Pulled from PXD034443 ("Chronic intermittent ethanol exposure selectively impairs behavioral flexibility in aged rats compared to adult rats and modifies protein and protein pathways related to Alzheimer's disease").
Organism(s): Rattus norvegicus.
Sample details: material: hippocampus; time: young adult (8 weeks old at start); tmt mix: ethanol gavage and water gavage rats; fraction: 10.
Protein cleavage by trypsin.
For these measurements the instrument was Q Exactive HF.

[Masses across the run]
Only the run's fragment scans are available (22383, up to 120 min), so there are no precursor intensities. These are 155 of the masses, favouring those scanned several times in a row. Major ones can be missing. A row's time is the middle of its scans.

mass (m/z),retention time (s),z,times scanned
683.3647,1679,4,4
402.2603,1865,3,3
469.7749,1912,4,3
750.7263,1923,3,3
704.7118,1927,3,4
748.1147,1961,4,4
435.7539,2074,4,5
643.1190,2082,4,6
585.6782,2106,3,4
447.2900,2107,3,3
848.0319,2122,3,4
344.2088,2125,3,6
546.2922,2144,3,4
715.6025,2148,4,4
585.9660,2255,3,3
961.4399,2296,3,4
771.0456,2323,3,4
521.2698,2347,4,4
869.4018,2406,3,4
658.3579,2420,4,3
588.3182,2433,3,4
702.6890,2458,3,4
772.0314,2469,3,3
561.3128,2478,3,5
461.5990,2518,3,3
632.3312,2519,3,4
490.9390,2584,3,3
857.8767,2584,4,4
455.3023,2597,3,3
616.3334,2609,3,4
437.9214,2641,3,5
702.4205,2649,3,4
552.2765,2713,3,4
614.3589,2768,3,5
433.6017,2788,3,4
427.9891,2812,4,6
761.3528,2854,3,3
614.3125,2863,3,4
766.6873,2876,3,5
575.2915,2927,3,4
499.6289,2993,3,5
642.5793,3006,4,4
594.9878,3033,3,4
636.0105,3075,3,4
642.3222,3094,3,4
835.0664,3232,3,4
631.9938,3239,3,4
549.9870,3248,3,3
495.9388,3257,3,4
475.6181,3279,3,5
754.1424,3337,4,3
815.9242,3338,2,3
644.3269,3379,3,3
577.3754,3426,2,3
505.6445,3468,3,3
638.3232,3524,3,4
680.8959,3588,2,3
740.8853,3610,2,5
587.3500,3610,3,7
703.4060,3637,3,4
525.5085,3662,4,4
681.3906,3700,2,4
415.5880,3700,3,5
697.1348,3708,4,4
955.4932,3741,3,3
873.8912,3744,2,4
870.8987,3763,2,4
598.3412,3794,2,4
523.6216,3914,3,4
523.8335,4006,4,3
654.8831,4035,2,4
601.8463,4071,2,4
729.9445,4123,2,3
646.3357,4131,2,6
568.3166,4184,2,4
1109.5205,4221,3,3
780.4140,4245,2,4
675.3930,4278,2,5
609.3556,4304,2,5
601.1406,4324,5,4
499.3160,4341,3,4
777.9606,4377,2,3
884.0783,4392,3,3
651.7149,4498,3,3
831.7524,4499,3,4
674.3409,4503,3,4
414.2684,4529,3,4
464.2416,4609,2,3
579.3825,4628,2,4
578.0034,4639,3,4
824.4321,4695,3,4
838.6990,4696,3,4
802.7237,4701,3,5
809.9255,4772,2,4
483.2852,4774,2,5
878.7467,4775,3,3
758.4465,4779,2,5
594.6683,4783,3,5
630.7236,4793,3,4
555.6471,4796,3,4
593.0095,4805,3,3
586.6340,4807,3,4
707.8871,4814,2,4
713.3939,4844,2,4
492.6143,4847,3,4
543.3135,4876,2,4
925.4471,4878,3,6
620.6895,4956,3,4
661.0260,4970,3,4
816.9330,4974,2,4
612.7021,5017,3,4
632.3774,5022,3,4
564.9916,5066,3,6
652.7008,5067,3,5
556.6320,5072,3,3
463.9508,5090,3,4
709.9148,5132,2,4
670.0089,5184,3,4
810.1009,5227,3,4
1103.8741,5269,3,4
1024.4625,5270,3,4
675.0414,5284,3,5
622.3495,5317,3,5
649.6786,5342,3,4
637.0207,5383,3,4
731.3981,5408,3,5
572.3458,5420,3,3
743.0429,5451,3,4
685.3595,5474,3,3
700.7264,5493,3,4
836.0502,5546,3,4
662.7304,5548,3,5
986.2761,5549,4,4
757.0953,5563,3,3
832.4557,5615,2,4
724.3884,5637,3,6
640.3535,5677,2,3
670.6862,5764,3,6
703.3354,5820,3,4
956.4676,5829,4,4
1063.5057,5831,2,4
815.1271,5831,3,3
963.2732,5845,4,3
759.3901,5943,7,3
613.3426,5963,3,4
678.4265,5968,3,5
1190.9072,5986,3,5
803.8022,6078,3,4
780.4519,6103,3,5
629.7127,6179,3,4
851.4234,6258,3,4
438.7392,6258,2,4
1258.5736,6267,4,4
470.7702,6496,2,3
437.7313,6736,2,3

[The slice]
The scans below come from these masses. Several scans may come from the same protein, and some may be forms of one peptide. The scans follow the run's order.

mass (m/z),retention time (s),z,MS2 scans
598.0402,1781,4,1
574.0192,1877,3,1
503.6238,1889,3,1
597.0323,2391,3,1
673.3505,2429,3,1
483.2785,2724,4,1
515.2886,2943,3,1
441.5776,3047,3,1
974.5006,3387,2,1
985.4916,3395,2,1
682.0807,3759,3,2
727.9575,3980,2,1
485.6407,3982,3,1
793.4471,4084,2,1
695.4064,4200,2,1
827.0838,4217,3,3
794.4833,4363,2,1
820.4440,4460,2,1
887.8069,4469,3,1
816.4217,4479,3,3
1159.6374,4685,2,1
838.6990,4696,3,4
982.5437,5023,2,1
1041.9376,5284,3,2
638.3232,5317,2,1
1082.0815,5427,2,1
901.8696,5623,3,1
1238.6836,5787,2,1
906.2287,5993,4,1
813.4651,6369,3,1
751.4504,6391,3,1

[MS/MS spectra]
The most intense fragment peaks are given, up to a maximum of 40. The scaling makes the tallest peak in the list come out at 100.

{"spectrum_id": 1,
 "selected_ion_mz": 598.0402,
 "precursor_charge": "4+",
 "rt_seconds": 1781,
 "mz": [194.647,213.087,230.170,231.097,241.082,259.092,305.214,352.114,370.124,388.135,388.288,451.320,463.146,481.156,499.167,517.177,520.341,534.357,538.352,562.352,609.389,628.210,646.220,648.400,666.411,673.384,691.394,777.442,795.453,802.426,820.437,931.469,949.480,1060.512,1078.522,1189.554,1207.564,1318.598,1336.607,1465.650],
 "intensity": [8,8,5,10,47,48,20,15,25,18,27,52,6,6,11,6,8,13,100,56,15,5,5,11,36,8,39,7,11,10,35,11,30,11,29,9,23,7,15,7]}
Fragment assignments:
- 451.320: y1 +K(tmtpro)
- 538.352: y2 +S
- 609.389: y3 +A
- 666.411: y4 +G
- 795.453: y5 +E
- 562.352: b2 +K(tmtpro)E
- 691.394: b3 +E
- 820.437: b4 +E
- 949.480: b5 +E
- 1078.522: b6 +E
- 1207.564: b7 +E
- 1336.607: b8 +E
- 1465.650: b9 +E
- 520.341: y2-H2O
- 648.400: y4-H2O
- 777.442: y5-H2O
- 673.384: b3-H2O
- 802.426: b4-H2O
- 931.469: b5-H2O
- 1060.512: b6-H2O
- 1189.554: b7-H2O
- 1318.598: b8-H2O
- 534.357: a2
- 231.097: int(EE-CO)
- 241.082: int(EE-H2O)
- 259.092: int(EE)
- 370.124: int(EEE-H2O)
- 388.135: int(EEE)
- 517.177: int(EEEE)
- 305.214: tag ion
First choice: K(tmtpro)EEEEEEEEEEGASK(tmtpro), 90%; alternatively (tmtpro)-KEEEEEEEEEEGASK(tmtpro), 10%
The doubt is over which residue is modified.
From: Alpha-internexin (Ina, P23565)

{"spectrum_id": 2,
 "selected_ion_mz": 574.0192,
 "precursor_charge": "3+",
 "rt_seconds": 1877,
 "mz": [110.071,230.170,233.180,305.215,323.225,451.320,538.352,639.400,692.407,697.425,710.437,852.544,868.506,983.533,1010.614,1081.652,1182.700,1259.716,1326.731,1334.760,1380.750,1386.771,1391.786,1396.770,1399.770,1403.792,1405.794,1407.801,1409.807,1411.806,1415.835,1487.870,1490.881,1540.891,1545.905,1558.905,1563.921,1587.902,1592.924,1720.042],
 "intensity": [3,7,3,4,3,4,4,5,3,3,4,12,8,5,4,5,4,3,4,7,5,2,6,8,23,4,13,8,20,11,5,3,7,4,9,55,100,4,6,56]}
Fragment assignments:
- 451.320: y1 +K(tmtpro)
- 538.352: y2 +S
- 639.400: y3 +T
- 710.437: y4 +A
- 868.506: y6 +AS
- 983.533: y7 +D
- 852.544: b2 +(tmtpro)-K(tmtpro)D
- 1010.614: b4 +AS
- 1081.652: b5 +A
- 1182.700: b6 +T
- 1720.042: p
- 305.215: tag ion
First choice: (tmtpro)-K(tmtpro)DASATSK(tmtpro), 90%
From: Matrin-3 (Matr3, P43244)

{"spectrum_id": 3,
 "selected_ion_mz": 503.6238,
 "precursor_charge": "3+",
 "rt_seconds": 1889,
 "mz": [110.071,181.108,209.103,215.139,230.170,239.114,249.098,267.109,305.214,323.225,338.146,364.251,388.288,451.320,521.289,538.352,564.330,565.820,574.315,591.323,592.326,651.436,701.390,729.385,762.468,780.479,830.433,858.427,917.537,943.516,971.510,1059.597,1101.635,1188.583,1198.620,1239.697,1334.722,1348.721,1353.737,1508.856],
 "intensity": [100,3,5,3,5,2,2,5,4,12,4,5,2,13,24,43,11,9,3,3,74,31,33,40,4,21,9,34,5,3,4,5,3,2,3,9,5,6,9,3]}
Fragment assignments:
- 451.320: y1 +K(tmtpro)
- 538.352: y2 +S
- 651.436: y3 +I
- 780.479: y4 +E
- 917.537: y5 +H
- 521.289: b2 +(tmtpro)-SE
- 592.326: b3 +A
- 729.385: b4 +H
- 858.427: b5 +E
- 971.510: b6 +I
- 762.468: y4-H2O
- 574.315: b3-H2O
- 364.251: a1
- 564.330: a3
- 701.390: a4
- 830.433: a5
- 943.516: a6
- 1508.856: p
- 181.108: int(AH-CO)
- 209.103: int(AH)
- 239.114: int(HE-CO)
- 249.098: int(HE-H2O)
- 267.109: int(HE)
- 338.146: int(EAH)
- 110.071: imm. H
- 305.214: tag ion
First choice: (tmtpro)-SEAHEISK(tmtpro), 99%
From: 14-3-3 protein gamma (Ywhag, P61983)

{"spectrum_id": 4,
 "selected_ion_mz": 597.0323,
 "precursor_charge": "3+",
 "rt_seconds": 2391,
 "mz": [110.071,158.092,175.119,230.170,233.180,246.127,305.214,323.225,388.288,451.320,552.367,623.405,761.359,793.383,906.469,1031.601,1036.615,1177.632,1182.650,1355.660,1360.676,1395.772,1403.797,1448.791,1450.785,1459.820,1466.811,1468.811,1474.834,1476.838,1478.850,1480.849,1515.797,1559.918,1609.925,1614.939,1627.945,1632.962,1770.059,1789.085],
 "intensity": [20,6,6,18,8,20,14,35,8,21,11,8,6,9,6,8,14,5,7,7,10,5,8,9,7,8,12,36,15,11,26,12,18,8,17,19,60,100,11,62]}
Fragment assignments:
- 451.320: y1 +K(tmtpro)
- 793.383: b4
- 906.469: b5 +L
- 1789.085: p
- 305.214: tag ion
First choice: (tmtpro)-C(cam)QAELK(tmtpro)K(tmtpro), 90%
From: BAR/IMD domain-containing adapter protein 2 (Baiap2, Q6GMN2)

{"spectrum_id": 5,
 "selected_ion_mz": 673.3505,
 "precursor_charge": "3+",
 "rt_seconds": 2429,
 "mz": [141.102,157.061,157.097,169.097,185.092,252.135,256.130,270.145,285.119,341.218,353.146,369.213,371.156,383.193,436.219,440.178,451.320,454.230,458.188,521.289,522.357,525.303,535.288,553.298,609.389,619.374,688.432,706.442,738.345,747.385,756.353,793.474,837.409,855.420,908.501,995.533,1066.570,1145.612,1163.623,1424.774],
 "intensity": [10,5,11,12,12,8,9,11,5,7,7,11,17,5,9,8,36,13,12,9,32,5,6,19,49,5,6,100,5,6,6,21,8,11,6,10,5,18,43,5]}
Fragment assignments:
- 451.320: y1 +K(tmtpro)
- 522.357: y2 +A
- 609.389: y3 +S
- 706.442: y4 +P
- 793.474: y5 +S
- 908.501: y6 +D
- 995.533: y7 +S
- 1066.570: y8 +A
- 1163.623: y9 +P
- 756.353: b8
- 855.420: b9 +V
- 688.432: y4-H2O
- 1145.612: y9-H2O
- 157.061: b2-H2O
- 285.119: b3-H2O
- 738.345: b8-H2O
- 837.409: b9-H2O
- 141.102: int(PA-CO)
- 157.097: int(PS-CO)
- 169.097: int(PA)
- 185.092: int(PS)
- 252.135: int(PTA-H2O)
- 256.130: int(PAS)
- 270.145: int(PTA)
- 369.213: int(PTAV)
- 371.156: int(PASD)
- 383.193: int(PSPT)
- 454.230: int(PSPTA)
- 458.188: int(PASDS)
- 553.298: int(PSPTAV)
First choice: SSQPSPTAVPASDSPSAK(tmtpro), 99%
From: MAP7 domain-containing protein 1 (Map7d1, A0A8I5ZM56)

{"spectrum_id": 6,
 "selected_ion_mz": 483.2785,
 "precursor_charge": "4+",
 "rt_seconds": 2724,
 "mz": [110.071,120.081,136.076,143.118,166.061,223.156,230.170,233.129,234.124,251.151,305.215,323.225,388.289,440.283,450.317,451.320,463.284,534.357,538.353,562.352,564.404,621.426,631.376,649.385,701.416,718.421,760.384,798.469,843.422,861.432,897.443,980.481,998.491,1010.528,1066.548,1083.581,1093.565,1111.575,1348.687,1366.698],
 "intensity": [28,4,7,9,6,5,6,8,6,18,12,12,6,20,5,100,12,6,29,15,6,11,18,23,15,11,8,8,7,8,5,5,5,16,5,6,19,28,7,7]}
Fragment assignments:
- 451.320: y1 +K(tmtpro)
- 564.404: y2 +I
- 621.426: y3 +G
- 718.421: b3 +(tmtpro)-LHY
- 1010.528: b5 +YE
- 1111.575: b6 +T
- 1366.698: b9 +PTG
- 1093.565: b6-H2O
- 1348.687: b9-H2O
- 1083.581: a6
- 110.071: imm. H
- 136.076: imm. Y
- 305.215: tag ion
First choice: (tmtpro)-LHYYETPTGIK(tmtpro), 99%
From: Trafficking protein particle complex subunit 1 (Trappc1, Q2KMM2)

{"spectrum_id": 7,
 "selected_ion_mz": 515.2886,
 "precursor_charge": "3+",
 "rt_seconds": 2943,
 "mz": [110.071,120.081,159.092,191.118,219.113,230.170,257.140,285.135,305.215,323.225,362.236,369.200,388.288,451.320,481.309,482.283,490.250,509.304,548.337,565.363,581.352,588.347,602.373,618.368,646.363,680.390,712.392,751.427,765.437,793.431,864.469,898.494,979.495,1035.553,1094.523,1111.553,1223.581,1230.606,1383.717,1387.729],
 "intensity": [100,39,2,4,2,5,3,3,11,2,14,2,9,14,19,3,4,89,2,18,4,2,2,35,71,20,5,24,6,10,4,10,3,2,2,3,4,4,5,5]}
Fragment assignments:
- 451.320: y1 +K(tmtpro)
- 565.363: y2 +N
- 680.390: y3 +D
- 751.427: y4 +A
- 898.494: y5 +F
- 1035.553: y6 +H
- 362.236: b1 +(tmtpro)-G
- 509.304: b2 +F
- 646.363: b3 +H
- 793.431: b4 +F
- 864.469: b5 +A
- 979.495: b6 +D
- 490.250: b6^2
- 548.337: y2-NH3
- 481.309: a2
- 618.368: a3
- 765.437: a4
- 191.118: int(FA-CO)
- 219.113: int(FA)
- 257.140: int(FH-CO)
- 285.135: int(FH)
- 110.071: imm. H
- 120.081: imm. F
- 305.215: tag ion
First choice: (tmtpro)-GFHFADNK(tmtpro), 99%
From: Proline-rich coiled-coil 2B (Prrc2b, D3ZZ51)

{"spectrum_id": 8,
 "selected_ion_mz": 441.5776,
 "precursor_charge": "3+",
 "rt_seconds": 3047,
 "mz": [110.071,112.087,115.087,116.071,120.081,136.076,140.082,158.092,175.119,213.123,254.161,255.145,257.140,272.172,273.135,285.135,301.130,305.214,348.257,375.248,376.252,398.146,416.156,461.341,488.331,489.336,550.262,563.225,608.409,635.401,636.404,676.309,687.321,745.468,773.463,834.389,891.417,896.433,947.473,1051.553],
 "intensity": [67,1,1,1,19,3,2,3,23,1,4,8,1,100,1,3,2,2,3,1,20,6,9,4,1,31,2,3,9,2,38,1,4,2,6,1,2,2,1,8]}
Fragment assignments:
- 175.119: y1 +R
- 272.172: y2 +P
- 550.262: y4 +YD
- 687.321: y5 +H
- 834.389: y6 +F
- 947.473: y7 +L
- 376.252: b1 +(tmtpro)-A
- 489.336: b2 +L
- 636.404: b3 +F
- 773.463: b4 +H
- 1051.553: b6 +YD
- 158.092: y1-NH3
- 254.161: y2-H2O
- 255.145: y2-NH3
- 348.257: a1
- 461.341: a2
- 608.409: a3
- 745.468: a4
- 257.140: int(FH-CO)
- 273.135: int(HY-CO)
- 285.135: int(FH)
- 301.130: int(HY)
- 416.156: int(HYD)
- 563.225: int(FHYD)
- 110.071: imm. H
- 112.087: imm. R-NH3
- 120.081: imm. F
- 136.076: imm. Y
- 305.214: tag ion
First choice: (tmtpro)-ALFHYDPR, 99%
From: MAGUK p55 subfamily member 3 (Mpp3, O88954)

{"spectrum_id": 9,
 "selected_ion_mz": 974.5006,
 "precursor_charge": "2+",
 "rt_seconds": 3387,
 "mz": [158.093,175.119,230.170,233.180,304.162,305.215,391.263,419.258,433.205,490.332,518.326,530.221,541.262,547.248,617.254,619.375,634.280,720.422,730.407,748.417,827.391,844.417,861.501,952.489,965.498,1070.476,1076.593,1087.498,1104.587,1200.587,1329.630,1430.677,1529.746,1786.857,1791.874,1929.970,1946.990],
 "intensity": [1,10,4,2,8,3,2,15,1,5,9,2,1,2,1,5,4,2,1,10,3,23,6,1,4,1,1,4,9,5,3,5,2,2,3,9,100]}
Fragment assignments:
- 175.119: y1 +R
- 304.162: y2 +E
- 433.205: y3 +E
- 547.248: y4 +N
- 634.280: y5 +S
- 844.417: y7 +PL
- 1087.498: y9 +NE
- 1200.587: y10 +L
- 1329.630: y11 +E
- 1430.677: y12 +T
- 1529.746: y13 +V
- 419.258: b1 +(tmtpro)-N
- 518.326: b2 +V
- 619.375: b3 +T
- 748.417: b4 +E
- 861.501: b5 +L
- 1104.587: b7 +NE
- 158.093: y1-NH3
- 530.221: y4-NH3
- 617.254: y5-NH3
- 827.391: y7-NH3
- 1070.476: y9-NH3
- 730.407: b4-H2O
- 391.263: a1
- 490.332: a2
- 720.422: a4
- 1076.593: a7
- 965.498: p-H2O^2
- 541.262: int(PLSNE)
- 305.215: tag ion
First choice: (tmtpro)-NVTELNEPLSNEER, 99%
From: 14-3-3 protein gamma (Ywhag, P61983)

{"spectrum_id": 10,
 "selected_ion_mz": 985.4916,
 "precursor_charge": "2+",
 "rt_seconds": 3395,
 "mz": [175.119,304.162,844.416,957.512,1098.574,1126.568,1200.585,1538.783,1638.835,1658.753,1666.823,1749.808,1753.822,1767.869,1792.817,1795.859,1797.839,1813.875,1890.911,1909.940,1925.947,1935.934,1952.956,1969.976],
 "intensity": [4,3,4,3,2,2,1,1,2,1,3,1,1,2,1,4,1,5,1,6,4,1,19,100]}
Fragment assignments:
- 175.119: y1 +R
- 304.162: y2 +E
- 844.416: y7
- 1200.585: y10 +LNE
- 1126.568: b7
- 1666.823: b12
- 1795.859: b13 +E
- 1098.574: a7
- 1638.835: a12
- 1767.869: a13
- 1969.976: p
First choice: (tmtpro)-NVTELNEPLSNEER with a sodium ion in place of a proton (+21.982 Da) (unlocalised), 40%
From: 14-3-3 protein gamma (Ywhag, P61983), if the peptide is right

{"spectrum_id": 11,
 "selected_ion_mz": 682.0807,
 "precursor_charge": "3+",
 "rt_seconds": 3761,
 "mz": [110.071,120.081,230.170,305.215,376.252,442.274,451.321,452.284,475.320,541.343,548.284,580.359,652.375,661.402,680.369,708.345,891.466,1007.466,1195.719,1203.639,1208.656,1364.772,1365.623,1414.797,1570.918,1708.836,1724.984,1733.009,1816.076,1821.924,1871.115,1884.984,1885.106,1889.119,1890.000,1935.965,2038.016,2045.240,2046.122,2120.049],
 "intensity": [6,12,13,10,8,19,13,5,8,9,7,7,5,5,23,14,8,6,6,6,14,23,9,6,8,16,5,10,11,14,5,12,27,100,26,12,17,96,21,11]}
Fragment assignments:
- 451.321: y1 +K(tmtpro)
- 580.359: y2 +E
- 376.252: b1 +(tmtpro)-A
- 475.320: b2 +V
- 661.402: b3 +W
- 305.215: tag ion
First choice: (tmtpro)-AVWLEK(tmtpro)EEK(tmtpro), 90%
From: MAP7 domain-containing protein 1 (Map7d1, A0A8I5ZM56)

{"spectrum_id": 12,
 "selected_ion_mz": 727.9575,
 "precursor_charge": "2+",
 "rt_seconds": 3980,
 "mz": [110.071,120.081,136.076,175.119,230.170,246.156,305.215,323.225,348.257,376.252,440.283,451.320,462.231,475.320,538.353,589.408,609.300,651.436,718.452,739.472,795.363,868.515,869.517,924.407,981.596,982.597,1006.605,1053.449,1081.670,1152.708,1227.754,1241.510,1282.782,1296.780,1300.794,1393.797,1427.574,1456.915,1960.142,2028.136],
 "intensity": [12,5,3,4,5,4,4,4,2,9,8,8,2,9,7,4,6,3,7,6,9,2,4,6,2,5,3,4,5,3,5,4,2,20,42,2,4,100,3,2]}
Fragment assignments:
- 451.320: y1 +K(tmtpro)
- 538.353: y2 +S
- 651.436: y3 +L
- 376.252: b1 +(tmtpro)-A
- 475.320: b2 +V
- 348.257: a1
- 305.215: tag ion
First choice: (tmtpro)-AVIESLSK(tmtpro), 90%
From: MAGUK p55 subfamily member 3 (Mpp3, O88954)

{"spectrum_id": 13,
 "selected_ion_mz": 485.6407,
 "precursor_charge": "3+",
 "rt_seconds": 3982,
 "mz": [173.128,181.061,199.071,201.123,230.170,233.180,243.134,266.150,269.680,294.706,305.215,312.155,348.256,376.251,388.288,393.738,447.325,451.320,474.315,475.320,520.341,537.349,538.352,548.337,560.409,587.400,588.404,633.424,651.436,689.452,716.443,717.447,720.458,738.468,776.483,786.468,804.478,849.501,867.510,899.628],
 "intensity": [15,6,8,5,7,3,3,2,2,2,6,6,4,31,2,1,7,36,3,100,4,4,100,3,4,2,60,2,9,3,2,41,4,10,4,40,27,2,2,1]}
The same neutral mass as scan 12, at another charge and at about the same time. Shared peaks include that scan's b1, b2, y1, y2 and y3.
Fragment assignments:
- 451.320: y1 +K(tmtpro)
- 538.352: y2 +S
- 269.680: y2^2
- 651.436: y3 +L
- 738.468: y4 +S
- 867.510: y5 +E
- 376.251: b1 +(tmtpro)-A
- 475.320: b2 +V
- 588.404: b3 +I
- 717.447: b4 +E
- 804.478: b5 +S
- 520.341: y2-H2O
- 633.424: y3-H2O
- 720.458: y4-H2O
- 849.501: y5-H2O
- 786.468: b5-H2O
- 348.256: a1
- 447.325: a2
- 560.409: a3
- 689.452: a4
- 776.483: a5
- 173.128: int(SL-CO)
- 201.123: int(SL)
- 243.134: int(IE)
- 305.215: tag ion
First choice: (tmtpro)-AVIESLSK(tmtpro), 99%
From: MAGUK p55 subfamily member 3 (Mpp3, O88954)

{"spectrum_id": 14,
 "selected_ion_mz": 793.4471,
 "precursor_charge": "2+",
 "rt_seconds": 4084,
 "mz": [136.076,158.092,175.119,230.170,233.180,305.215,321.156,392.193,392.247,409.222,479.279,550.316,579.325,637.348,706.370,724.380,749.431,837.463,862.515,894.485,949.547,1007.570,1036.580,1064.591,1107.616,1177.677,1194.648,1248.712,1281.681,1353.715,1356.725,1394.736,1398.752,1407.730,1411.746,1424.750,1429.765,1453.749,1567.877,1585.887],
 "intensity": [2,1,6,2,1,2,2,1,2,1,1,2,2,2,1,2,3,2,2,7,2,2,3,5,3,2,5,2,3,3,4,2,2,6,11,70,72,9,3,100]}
Fragment assignments:
- 175.119: y1 +R
- 409.222: y3 +AY
- 579.325: y5 +GL
- 749.431: y7 +GL
- 862.515: y8 +L
- 949.547: y9 +S
- 1036.580: y10 +S
- 1107.616: y11 +A
- 1194.648: y12 +S
- 392.247: b1 +(tmtpro)-S
- 479.279: b2 +S
- 550.316: b3 +A
- 637.348: b4 +S
- 724.380: b5 +S
- 837.463: b6 +L
- 894.485: b7 +G
- 1007.570: b8 +L
- 1064.591: b9 +G
- 1177.677: b10 +L
- 1248.712: b11 +A
- 158.092: y1-NH3
- 321.156: y2-NH3
- 392.193: y3-NH3
- 706.370: b5-H2O
- 1585.887: p
- 136.076: imm. Y
- 305.215: tag ion
First choice: (tmtpro)-SSASSLGLGLAYR, 99%
From: Alpha-internexin (Ina, P23565)

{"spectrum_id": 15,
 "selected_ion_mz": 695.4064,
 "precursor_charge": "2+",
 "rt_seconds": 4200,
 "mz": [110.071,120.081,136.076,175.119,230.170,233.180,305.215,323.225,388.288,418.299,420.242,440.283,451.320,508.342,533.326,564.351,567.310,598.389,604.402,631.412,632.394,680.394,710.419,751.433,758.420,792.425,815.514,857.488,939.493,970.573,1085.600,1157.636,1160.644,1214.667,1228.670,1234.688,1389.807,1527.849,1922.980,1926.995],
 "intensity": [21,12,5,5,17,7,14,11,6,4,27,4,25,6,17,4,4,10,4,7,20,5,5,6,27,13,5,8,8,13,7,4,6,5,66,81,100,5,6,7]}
Fragment assignments:
- 451.320: y1 +K(tmtpro)
- 508.342: y2 +G
- 710.419: y4 +AM
- 970.573: y6 +FI
- 420.242: b1 +(tmtpro)-N(deam)
- 567.310: b2 +F
- 680.394: b3 +I
- 751.433: b4 +A
- 939.493: b6 +MG
- 1389.807: p
- 120.081: imm. F
- 305.215: tag ion
First choice: (tmtpro)-N(deam)FIAMGK(tmtpro), 99%
From: BAR/IMD domain-containing adapter protein 2 (Baiap2, Q6GMN2)

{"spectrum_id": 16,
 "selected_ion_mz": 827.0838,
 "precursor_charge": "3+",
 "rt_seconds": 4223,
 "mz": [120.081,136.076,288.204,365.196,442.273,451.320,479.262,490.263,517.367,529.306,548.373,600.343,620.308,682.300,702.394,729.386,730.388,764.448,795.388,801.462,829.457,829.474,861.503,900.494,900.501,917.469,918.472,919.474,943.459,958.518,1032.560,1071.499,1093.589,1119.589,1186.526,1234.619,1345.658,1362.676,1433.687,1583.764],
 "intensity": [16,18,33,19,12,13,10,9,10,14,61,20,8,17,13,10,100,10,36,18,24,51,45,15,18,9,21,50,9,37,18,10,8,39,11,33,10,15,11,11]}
Fragment assignments:
- 288.204: y2 +LR
- 490.263: y4 +SD
- 917.469: y8
- 442.273: b1 +(tmtpro)-H
- 529.306: b2 +S
- 600.343: b3 +A
- 729.386: b4 +E
- 365.196: b4^2
- 136.076: imm. Y
First choice: (tmtpro)-HSAEVAGYQDSIGQLESDLR, 90%
From: Alpha-internexin (Ina, P23565)

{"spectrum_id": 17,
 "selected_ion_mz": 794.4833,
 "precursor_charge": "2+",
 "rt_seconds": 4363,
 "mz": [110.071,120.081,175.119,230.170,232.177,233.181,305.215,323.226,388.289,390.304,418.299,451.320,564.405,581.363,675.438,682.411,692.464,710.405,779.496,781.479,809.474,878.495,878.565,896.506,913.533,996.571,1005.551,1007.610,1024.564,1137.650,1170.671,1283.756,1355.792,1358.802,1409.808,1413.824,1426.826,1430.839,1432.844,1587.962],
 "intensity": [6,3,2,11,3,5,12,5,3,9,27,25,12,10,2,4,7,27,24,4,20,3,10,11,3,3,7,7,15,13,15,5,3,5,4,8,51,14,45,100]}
Fragment assignments:
- 451.320: y1 +K(tmtpro)
- 564.405: y2 +L
- 692.464: y3 +Q
- 779.496: y4 +S
- 878.565: y5 +V
- 1007.610: y6 +E
- 1170.671: y7 +Y
- 418.299: b1 +(tmtpro)-L
- 581.363: b2 +Y
- 710.405: b3 +E
- 809.474: b4 +V
- 896.506: b5 +S
- 1024.564: b6 +Q
- 1137.650: b7 +L
- 675.438: y3-NH3
- 878.495: b5-H2O
- 390.304: a1
- 682.411: a3
- 781.479: a4
- 996.571: a6
- 1587.962: p
- 305.215: tag ion
First choice: (tmtpro)-LYEVSQLK(tmtpro), 99%
From: Cytosolic non-specific dipeptidase (Cndp2, Q6Q0N1)

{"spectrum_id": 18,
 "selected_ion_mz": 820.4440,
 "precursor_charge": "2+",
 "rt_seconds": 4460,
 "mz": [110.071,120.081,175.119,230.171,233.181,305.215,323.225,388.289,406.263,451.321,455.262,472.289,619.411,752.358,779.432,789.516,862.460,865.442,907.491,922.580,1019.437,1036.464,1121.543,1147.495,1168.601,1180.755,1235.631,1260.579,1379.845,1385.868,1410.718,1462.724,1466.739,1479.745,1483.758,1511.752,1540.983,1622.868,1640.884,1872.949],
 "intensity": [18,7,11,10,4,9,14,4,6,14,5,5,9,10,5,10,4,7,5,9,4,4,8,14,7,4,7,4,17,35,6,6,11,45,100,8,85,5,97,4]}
Fragment assignments:
- 175.119: y1 +R
- 472.289: y4 +PSL
- 1121.543: y9
- 406.263: b1 +(tmtpro)-T
- 779.432: b4 +IME
- 907.491: b5 +Q
- 1168.601: b7 +FN
- 455.262: y4-NH3
- 120.081: imm. F
- 305.215: tag ion
First choice: (tmtpro)-TIMEQFNPSLR, 90%
From: BAR/IMD domain-containing adapter protein 2 (Baiap2, Q6GMN2)

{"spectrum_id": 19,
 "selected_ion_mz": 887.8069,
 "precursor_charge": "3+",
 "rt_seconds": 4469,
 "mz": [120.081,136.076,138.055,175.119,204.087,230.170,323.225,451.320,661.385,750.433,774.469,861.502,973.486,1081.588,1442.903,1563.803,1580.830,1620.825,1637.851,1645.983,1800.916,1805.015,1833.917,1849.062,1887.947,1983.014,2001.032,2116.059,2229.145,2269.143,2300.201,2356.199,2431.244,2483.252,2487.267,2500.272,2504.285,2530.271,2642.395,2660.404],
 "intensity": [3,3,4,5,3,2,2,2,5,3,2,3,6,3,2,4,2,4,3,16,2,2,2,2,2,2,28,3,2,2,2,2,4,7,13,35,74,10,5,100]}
Fragment assignments:
- 175.119: y1 +R
- 973.486: y8
- 1580.830: y14
- 1637.851: y15 +G
- 1800.916: y16 +Y
- 1887.947: y17 +S
- 2001.032: y18 +L
- 2116.059: y19 +D
- 2229.145: y20 +L
- 661.385: b4
- 774.469: b5 +L
- 861.502: b6 +S
- 1081.588: b8 +YG
- 1563.803: y14-NH3
- 1620.825: y15-NH3
- 1983.014: y18-H2O
- 136.076: imm. Y
First choice: (tmtpro)-GALDLSYGPGPSLRPQNVSSWR, 90%
From: Proline-rich coiled-coil 2B (Prrc2b, D3ZZ51)

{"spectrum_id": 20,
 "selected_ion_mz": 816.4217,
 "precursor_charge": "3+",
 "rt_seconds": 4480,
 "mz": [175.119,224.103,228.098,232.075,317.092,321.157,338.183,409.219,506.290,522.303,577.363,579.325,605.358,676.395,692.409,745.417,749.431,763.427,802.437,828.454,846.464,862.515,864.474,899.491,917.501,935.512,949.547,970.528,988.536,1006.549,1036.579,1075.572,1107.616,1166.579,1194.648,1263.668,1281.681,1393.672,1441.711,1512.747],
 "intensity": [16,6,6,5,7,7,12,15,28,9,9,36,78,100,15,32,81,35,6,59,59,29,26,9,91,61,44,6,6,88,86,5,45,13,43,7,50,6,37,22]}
Relative to scan 14, this peptide measures about 861.36 Da heavier. Shared peaks include that scan's y3, y5, y7, y8, y9, y10, y11 and y12.
Fragment assignments:
- 175.119: y1 +R
- 338.183: y2 +Y
- 409.219: y3 +A
- 522.303: y4 +L
- 579.325: y5 +G
- 692.409: y6 +L
- 749.431: y7 +G
- 862.515: y8 +L
- 949.547: y9 +S
- 1036.579: y10 +S
- 1107.616: y11 +A
- 1194.648: y12 +S
- 1281.681: y13 +S
- 1441.711: y14 +C(cam)
- 1512.747: y15 +A
- 506.290: b2 +(tmtpro)-SN
- 605.358: b3 +V
- 676.395: b4 +A
- 763.427: b5 +S
- 864.474: b6 +T
- 935.512: b7 +A
- 1006.549: b8 +A
- 1166.579: b9 +C(cam)
- 321.157: y2-NH3
- 1263.668: y13-H2O
- 745.417: b5-H2O
- 846.464: b6-H2O
- 917.501: b7-H2O
- 988.536: b8-H2O
- 1393.672: b12-H2O
- 577.363: a3
- 232.075: int(AC(cam))
First choice: (tmtpro)-SNVASTAAC(cam)SSASSLGLGLAYR, 99%
From: Alpha-internexin (Ina, P23565)

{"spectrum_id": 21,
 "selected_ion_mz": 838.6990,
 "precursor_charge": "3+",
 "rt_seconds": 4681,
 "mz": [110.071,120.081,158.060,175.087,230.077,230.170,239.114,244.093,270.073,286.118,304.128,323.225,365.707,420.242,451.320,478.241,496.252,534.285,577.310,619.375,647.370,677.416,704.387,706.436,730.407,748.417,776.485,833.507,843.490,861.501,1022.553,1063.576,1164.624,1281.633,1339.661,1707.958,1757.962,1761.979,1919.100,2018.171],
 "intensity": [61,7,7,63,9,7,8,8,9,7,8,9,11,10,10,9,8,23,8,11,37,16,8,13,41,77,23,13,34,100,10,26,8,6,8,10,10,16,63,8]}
Fragment assignments:
- 304.128: y3 +GNN
- 420.242: b1 +(tmtpro)-D
- 534.285: b2 +N
- 647.370: b3 +L
- 748.417: b4 +T
- 861.501: b5 +L
- 1063.576: b6 +W(ox)
- 1164.624: b7 +T
- 230.077: y2-NH3
- 730.407: b4-H2O
- 843.490: b5-H2O
- 619.375: a3
- 833.507: a5
- 244.093: int(DQ)
First choice: (tmtpro)-DNLTLW(ox)TSDQQDDDGGEGNN, 40%
From: 14-3-3 protein gamma (Ywhag, P61983), if the peptide is right

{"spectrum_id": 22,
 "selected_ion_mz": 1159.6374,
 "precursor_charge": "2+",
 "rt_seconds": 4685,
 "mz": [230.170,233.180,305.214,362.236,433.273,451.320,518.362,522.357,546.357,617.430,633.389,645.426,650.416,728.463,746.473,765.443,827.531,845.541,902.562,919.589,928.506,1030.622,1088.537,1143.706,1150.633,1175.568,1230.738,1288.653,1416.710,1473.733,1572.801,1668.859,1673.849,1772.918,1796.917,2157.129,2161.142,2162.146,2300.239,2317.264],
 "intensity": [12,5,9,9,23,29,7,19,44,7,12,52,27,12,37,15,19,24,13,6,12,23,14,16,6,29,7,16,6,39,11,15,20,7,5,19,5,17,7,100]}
Fragment assignments:
- 451.320: y1 +K(tmtpro)
- 522.357: y2 +A
- 650.416: y3 +Q
- 765.443: y4 +D
- 928.506: y5 +Y
- 1088.537: y6 +C(cam)
- 1175.568: y7 +S
- 1288.653: y8 +L
- 1416.710: y9 +Q
- 1473.733: y10 +G
- 1572.801: y11 +V
- 1673.849: y12 +T
- 1772.918: y13 +V
- 362.236: b1 +(tmtpro)-G
- 433.273: b2 +A
- 546.357: b3 +L
- 645.426: b4 +V
- 746.473: b5 +T
- 845.541: b6 +V
- 902.562: b7 +G
- 1030.622: b8 +Q
- 1143.706: b9 +L
- 1230.738: b10 +S
- 1668.859: b13 +C(cam)YD
- 1796.917: b14 +Q
- 633.389: y3-NH3
- 728.463: b5-H2O
- 827.531: b6-H2O
- 518.362: a3
- 617.430: a4
- 1150.633: p-H2O^2
- 305.214: tag ion
First choice: (tmtpro)-GALVTVGQLSC(cam)YDQAK(tmtpro), 99%
From: Mitochondrial dicarboxylate carrier (Slc25a10, O89035)

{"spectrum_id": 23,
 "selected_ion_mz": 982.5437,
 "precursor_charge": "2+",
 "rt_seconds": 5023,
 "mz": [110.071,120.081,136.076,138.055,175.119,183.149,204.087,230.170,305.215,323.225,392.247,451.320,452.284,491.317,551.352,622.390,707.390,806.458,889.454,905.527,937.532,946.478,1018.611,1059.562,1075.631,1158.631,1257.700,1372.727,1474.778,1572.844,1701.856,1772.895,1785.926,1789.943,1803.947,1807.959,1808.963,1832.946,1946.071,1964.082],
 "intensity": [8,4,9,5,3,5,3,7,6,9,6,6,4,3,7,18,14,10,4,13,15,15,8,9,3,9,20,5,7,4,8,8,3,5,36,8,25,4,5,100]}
Fragment assignments:
- 175.119: y1 +R
- 889.454: y8
- 946.478: y9 +G
- 1059.562: y10 +I
- 1158.631: y11 +V
- 1257.700: y12 +V
- 1372.727: y13 +D
- 1572.844: y15 +VT
- 392.247: b1 +(tmtpro)-S
- 491.317: b2 +V
- 707.390: b4 +TD
- 806.458: b5 +V
- 905.527: b6 +V
- 1018.611: b7 +I
- 1075.631: b8 +G
- 1964.082: p
- 305.215: tag ion
First choice: (tmtpro)-SVTDVVIGPLC(cam)TSVGR, 99%
From: Caveolin-2 (Cav2, Q2IBC5)

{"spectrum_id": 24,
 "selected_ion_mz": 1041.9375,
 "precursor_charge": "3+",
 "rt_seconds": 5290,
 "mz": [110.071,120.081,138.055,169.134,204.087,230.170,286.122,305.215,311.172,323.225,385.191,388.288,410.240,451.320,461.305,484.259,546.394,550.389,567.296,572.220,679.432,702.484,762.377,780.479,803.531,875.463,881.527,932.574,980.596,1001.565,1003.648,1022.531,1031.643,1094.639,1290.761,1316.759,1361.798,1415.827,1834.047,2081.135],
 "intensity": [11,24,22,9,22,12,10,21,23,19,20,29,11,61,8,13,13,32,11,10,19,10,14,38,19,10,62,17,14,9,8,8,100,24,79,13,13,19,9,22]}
Fragment assignments:
- 451.320: y1 +K(tmtpro)
- 550.389: y2 +V
- 679.432: y3 +E
- 780.479: y4 +T
- 881.527: y5 +T
- 980.596: y6 +V
- 1094.639: y7 +N
- 1290.761: y9 +PV
- 1361.798: y10 +A
- 1031.643: b7
- 1316.759: b10 +PGM
- 1415.827: b11 +V
- 1834.047: b15
- 1003.648: a7
- 286.122: int(PGM)
- 311.172: int(PVN)
- 385.191: int(PGMV)
- 410.240: int(PVNV)
- 484.259: int(PGMVV)
- 546.394: int(LK(tmtpro))
- 702.484: int(GVLK(tmtpro))
- 120.081: imm. F
- 305.215: tag ion
First choice: VETGVLK(tmtpro)PGMVVTFAPVNVTTEVK(tmtpro), 99%
From: Elongation factor 1-alpha 1 (Eef1a1, P62630)

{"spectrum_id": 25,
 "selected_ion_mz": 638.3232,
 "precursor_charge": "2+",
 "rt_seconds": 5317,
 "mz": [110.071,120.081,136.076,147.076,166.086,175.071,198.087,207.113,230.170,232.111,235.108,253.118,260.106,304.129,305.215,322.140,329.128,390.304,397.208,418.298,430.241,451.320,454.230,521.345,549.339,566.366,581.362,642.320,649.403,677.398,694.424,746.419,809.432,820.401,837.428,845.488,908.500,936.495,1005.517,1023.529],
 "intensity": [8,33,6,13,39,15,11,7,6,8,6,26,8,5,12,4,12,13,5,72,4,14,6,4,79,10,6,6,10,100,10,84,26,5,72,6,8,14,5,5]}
Fragment assignments:
- 166.086: y1 +F
- 253.118: y2 +S
- 418.298: b1 +(tmtpro)-L
- 549.339: b2 +M
- 677.398: b3 +Q
- 837.428: b4 +C(cam)
- 936.495: b5 +V
- 1023.529: b6 +S
- 235.108: y2-H2O
- 322.140: y3-H2O
- 820.401: b4-NH3
- 1005.517: b6-H2O
- 390.304: a1
- 521.345: a2
- 649.403: a3
- 809.432: a4
- 908.500: a5
- 147.076: int(SS-CO)
- 175.071: int(SS)
- 232.111: int(MQ-CO)
- 260.106: int(MQ)
- 120.081: imm. F
- 305.215: tag ion
First choice: (tmtpro)-LMQC(cam)VSSF, 99%
From: Exocyst complex component 2 (Exoc2, O54921)

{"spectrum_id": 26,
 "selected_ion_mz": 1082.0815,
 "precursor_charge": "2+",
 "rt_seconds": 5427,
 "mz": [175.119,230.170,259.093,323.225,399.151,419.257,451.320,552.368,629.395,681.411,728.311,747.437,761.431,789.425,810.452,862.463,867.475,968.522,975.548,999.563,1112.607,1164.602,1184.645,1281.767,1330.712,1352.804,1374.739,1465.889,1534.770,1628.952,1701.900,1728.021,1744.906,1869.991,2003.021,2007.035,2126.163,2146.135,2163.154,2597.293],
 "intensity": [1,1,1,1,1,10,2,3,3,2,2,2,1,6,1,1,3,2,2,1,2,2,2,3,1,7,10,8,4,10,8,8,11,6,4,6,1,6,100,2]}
Fragment assignments:
- 175.119: y1 +R
- 1164.602: y10
- 1374.739: y12 +PL
- 1534.770: y13 +C(cam)
- 1744.906: y15 +PL
- 419.257: b1 +(tmtpro)-N
- 629.395: b3 +PL
- 789.425: b4 +C(cam)
- 999.563: b6 +PL
- 1184.645: b8 +GQ
- 761.431: a4
- 2163.154: p
First choice: (tmtpro)-NPLC(cam)PLGQTVQSELFR, 90%
From: Trafficking protein particle complex subunit 1 (Trappc1, Q2KMM2)

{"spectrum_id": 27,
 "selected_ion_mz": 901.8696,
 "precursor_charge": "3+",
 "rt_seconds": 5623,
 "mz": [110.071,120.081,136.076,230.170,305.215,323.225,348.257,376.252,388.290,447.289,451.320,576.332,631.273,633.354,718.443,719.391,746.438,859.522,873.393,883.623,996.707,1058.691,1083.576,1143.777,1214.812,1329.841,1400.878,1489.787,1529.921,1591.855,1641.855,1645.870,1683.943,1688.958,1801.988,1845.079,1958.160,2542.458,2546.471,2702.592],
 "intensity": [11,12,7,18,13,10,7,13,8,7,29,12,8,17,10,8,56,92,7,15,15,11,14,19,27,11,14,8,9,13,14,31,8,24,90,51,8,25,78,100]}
Fragment assignments:
- 451.320: y1 +K(tmtpro)
- 883.623: y2 +K(tmtpro)
- 996.707: y3 +L
- 1143.777: y4 +F
- 1214.812: y5 +A
- 1329.841: y6 +D
- 1400.878: y7 +A
- 1529.921: y8 +E
- 1845.079: y11 +PFA
- 1958.160: y12 +L
- 376.252: b1 +(tmtpro)-A
- 447.289: b2 +A
- 576.332: b3 +E
- 633.354: b4 +G
- 746.438: b5 +L
- 859.522: b6 +L
- 1489.787: b12
- 348.257: a1
- 718.443: a5
- 631.273: int(PFAEAD)
- 120.081: imm. F
- 305.215: tag ion
First choice: (tmtpro)-AAEGLLPFAEADAFLK(tmtpro)K(tmtpro), 99%
From: MAP7 domain-containing protein 1 (Map7d1, A0A8I5ZM56)

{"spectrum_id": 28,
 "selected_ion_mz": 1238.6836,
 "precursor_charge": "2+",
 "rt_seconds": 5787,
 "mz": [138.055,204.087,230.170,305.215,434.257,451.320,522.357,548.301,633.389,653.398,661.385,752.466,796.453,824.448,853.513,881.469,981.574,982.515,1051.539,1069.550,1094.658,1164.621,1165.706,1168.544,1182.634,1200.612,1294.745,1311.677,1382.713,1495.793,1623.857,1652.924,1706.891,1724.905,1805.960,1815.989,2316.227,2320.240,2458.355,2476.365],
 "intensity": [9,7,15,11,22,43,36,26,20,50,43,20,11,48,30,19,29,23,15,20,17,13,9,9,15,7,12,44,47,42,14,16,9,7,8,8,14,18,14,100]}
Fragment assignments:
- 451.320: y1 +K(tmtpro)
- 522.357: y2 +A
- 653.398: y3 +M
- 752.466: y4 +V
- 853.513: y5 +T
- 981.574: y6 +Q
- 1094.658: y7 +I
- 1294.745: y9 +EA
- 1652.924: y13
- 1815.989: y14 +Y
- 434.257: b1 +(tmtpro)-E
- 548.301: b2 +N
- 661.385: b3 +L
- 824.448: b4 +Y
- 881.469: b5 +G
- 982.515: b6 +T
- 1069.550: b7 +S
- 1182.634: b8 +L
- 1311.677: b9 +E
- 1382.713: b10 +A
- 1495.793: b11 +I
- 1623.857: b12 +Q
- 1724.905: b13 +T
- 1051.539: b7-H2O
- 1164.621: b8-H2O
- 1706.891: b13-H2O
- 1805.960: b14-H2O
- 633.389: a3
- 796.453: a4
- 2476.365: p
- 305.215: tag ion
First choice: (tmtpro)-ENLYGTSLEAIQTVMAK(tmtpro), 99%
From: MAGUK p55 subfamily member 3 (Mpp3, O88954)

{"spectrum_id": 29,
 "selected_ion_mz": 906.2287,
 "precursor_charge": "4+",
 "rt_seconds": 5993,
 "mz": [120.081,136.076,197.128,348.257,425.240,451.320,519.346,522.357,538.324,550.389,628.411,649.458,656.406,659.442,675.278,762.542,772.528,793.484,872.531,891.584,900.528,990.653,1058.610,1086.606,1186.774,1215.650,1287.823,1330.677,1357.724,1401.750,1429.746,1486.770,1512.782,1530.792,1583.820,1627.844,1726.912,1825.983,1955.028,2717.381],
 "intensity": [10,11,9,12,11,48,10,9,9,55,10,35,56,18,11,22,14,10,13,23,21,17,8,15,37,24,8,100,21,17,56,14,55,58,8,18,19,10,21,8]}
Fragment assignments:
- 451.320: y1 +K(tmtpro)
- 522.357: y2 +A
- 1357.724: y9
- 659.442: b4
- 772.528: b5 +L
- 120.081: imm. F
- 136.076: imm. Y
First choice: (tmtpro)-LGLALN(deam)YSVFYYEIQNAPEQAC(cam)HLAK(tmtpro), 25%; alternatively (tmtpro)-LGLALNYSVFYYEIQN(deam)APEQAC(cam)HLAK(tmtpro), 25%
The doubt is over which residue is modified.
From: 14-3-3 protein gamma (Ywhag, P61983), if the peptide is right

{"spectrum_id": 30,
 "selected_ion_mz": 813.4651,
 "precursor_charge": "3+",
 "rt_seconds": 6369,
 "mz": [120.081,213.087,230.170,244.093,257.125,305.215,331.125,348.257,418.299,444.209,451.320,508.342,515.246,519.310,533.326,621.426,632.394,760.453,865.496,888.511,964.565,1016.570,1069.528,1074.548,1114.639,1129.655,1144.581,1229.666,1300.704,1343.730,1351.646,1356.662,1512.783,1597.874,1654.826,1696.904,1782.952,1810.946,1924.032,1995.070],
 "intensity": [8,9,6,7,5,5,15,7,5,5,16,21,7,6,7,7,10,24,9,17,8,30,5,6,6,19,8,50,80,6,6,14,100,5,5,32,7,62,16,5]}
Fragment assignments:
- 451.320: y1 +K(tmtpro)
- 508.342: y2 +G
- 621.426: y3 +L
- 865.496: y5 +DE
- 964.565: y6 +V
- 519.310: b2 +(tmtpro)-VD
- 632.394: b3 +L
- 760.453: b4 +Q
- 888.511: b5 +Q
- 1016.570: b6 +Q
- 1129.655: b7 +I
- 1343.730: b9-H2O
- 305.215: tag ion
First choice: (tmtpro)-VDLQQQIMTIVDELGK(tmtpro), 99%
From: Alpha-tubulin N-acetyltransferase 1 (Atat1, Q6MG11)

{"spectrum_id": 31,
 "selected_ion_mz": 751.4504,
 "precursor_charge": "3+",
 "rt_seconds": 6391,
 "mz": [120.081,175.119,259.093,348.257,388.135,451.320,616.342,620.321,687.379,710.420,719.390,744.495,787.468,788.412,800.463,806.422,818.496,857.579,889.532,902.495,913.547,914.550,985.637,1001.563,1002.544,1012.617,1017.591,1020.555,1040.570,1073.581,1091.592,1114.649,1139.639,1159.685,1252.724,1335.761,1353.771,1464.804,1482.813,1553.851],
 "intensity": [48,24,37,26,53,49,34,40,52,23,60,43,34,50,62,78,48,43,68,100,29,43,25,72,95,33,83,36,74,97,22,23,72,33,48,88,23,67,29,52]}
Fragment assignments:
- 451.320: y1 +K(tmtpro)
- 710.420: y3 +MQ
- 744.495: b5
- 857.579: b6 +L
- 985.637: b7 +Q
First choice: (tmtpro)-IVVGALQMAEILMQK(tmtpro), 90%
From: E3 ubiquitin-protein ligase TRIP12 (Trip12, F1LP64)

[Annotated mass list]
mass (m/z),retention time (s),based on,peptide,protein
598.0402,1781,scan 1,K(tmtpro)EEEEEEEEEEGASK(tmtpro) (site uncertain),Ina
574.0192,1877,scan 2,(tmtpro)-K(tmtpro)DASATSK(tmtpro),Matr3
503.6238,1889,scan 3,(tmtpro)-SEAHEISK(tmtpro),Ywhag
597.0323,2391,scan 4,(tmtpro)-C(cam)QAELK(tmtpro)K(tmtpro),Baiap2
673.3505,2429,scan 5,SSQPSPTAVPASDSPSAK(tmtpro),Map7d1
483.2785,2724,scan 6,(tmtpro)-LHYYETPTGIK(tmtpro),Trappc1
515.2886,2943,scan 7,(tmtpro)-GFHFADNK(tmtpro),Prrc2b
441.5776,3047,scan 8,(tmtpro)-ALFHYDPR,Mpp3
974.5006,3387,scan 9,(tmtpro)-NVTELNEPLSNEER,Ywhag
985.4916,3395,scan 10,(tmtpro)-NVTELNEPLSNEER with a sodium ion in place of a proton (+21.982 Da); the site is not settled (only a guess),"Ywhag, if the peptide is right"
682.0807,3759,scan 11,(tmtpro)-AVWLEK(tmtpro)EEK(tmtpro),Map7d1
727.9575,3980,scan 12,(tmtpro)-AVIESLSK(tmtpro),Mpp3
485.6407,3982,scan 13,(tmtpro)-AVIESLSK(tmtpro),Mpp3
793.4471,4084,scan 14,(tmtpro)-SSASSLGLGLAYR,Ina
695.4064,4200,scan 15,(tmtpro)-N(deam)FIAMGK(tmtpro),Baiap2
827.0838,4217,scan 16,(tmtpro)-HSAEVAGYQDSIGQLESDLR,Ina
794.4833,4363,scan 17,(tmtpro)-LYEVSQLK(tmtpro),Cndp2
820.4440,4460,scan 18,(tmtpro)-TIMEQFNPSLR,Baiap2
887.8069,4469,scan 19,(tmtpro)-GALDLSYGPGPSLRPQNVSSWR,Prrc2b
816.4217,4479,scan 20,(tmtpro)-SNVASTAAC(cam)SSASSLGLGLAYR,Ina
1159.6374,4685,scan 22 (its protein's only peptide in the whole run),(tmtpro)-GALVTVGQLSC(cam)YDQAK(tmtpro),Slc25a10 (rests on one peptide)
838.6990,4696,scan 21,(tmtpro)-DNLTLW(ox)TSDQQDDDGGEGNN (only a guess),"Ywhag, if the peptide is right"
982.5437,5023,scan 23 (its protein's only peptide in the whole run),(tmtpro)-SVTDVVIGPLC(cam)TSVGR,Cav2 (rests on one peptide)
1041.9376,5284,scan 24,VETGVLK(tmtpro)PGMVVTFAPVNVTTEVK(tmtpro),Eef1a1
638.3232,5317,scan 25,(tmtpro)-LMQC(cam)VSSF,Exoc2
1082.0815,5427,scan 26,(tmtpro)-NPLC(cam)PLGQTVQSELFR,Trappc1
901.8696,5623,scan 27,(tmtpro)-AAEGLLPFAEADAFLK(tmtpro)K(tmtpro),Map7d1
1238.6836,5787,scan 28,(tmtpro)-ENLYGTSLEAIQTVMAK(tmtpro),Mpp3
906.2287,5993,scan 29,(tmtpro)-LGLALN(deam)YSVFYYEIQNAPEQAC(cam)HLAK(tmtpro) (only a guess),"Ywhag, if the peptide is right"
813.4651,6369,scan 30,(tmtpro)-VDLQQQIMTIVDELGK(tmtpro),Atat1
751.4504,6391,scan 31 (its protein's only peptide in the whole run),(tmtpro)-IVVGALQMAEILMQK(tmtpro),Trip12 (rests on one peptide)

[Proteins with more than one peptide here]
- Scans 1, 14, 16 and 20: 4 peptides of Alpha-internexin (Ina, P23565). These scans cover residues 46-67, 347-366 and 448-462 of its 505 residues.
- Scans 3 and 9: 2 peptides of 14-3-3 protein gamma (Ywhag, P61983). These scans cover residues 29-42 and 155-162 of its 247 residues. Scans 10, 21 and 29 may belong here too.
- Scans 4, 15 and 18: 3 peptides of BAR/IMD domain-containing adapter protein 2 (Baiap2, Q6GMN2). These scans cover residues 19-36 and 137-143 of its 535 residues.
- Scans 5, 11 and 27: 3 peptides of MAP7 domain-containing protein 1 (Map7d1, A0A8I5ZM56). These scans cover residues 114-131, 160-168 and 821-837 of its 849 residues.
- Scans 6 and 26: 2 peptides of Trafficking protein particle complex subunit 1 (Trappc1, Q2KMM2). These scans cover residues 71-81 and 112-127 of its 145 residues.
- Scans 7 and 19: 2 peptides of Proline-rich coiled-coil 2B (Prrc2b, D3ZZ51). These scans cover residues 189-210 and 2147-2154 of its 2240 residues.
- Scans 8, 12, 13 and 28: 3 peptides of MAGUK p55 subfamily member 3 (Mpp3, O88954). These scans cover residues 233-240, 459-475 and 567-574 of its 585 residues.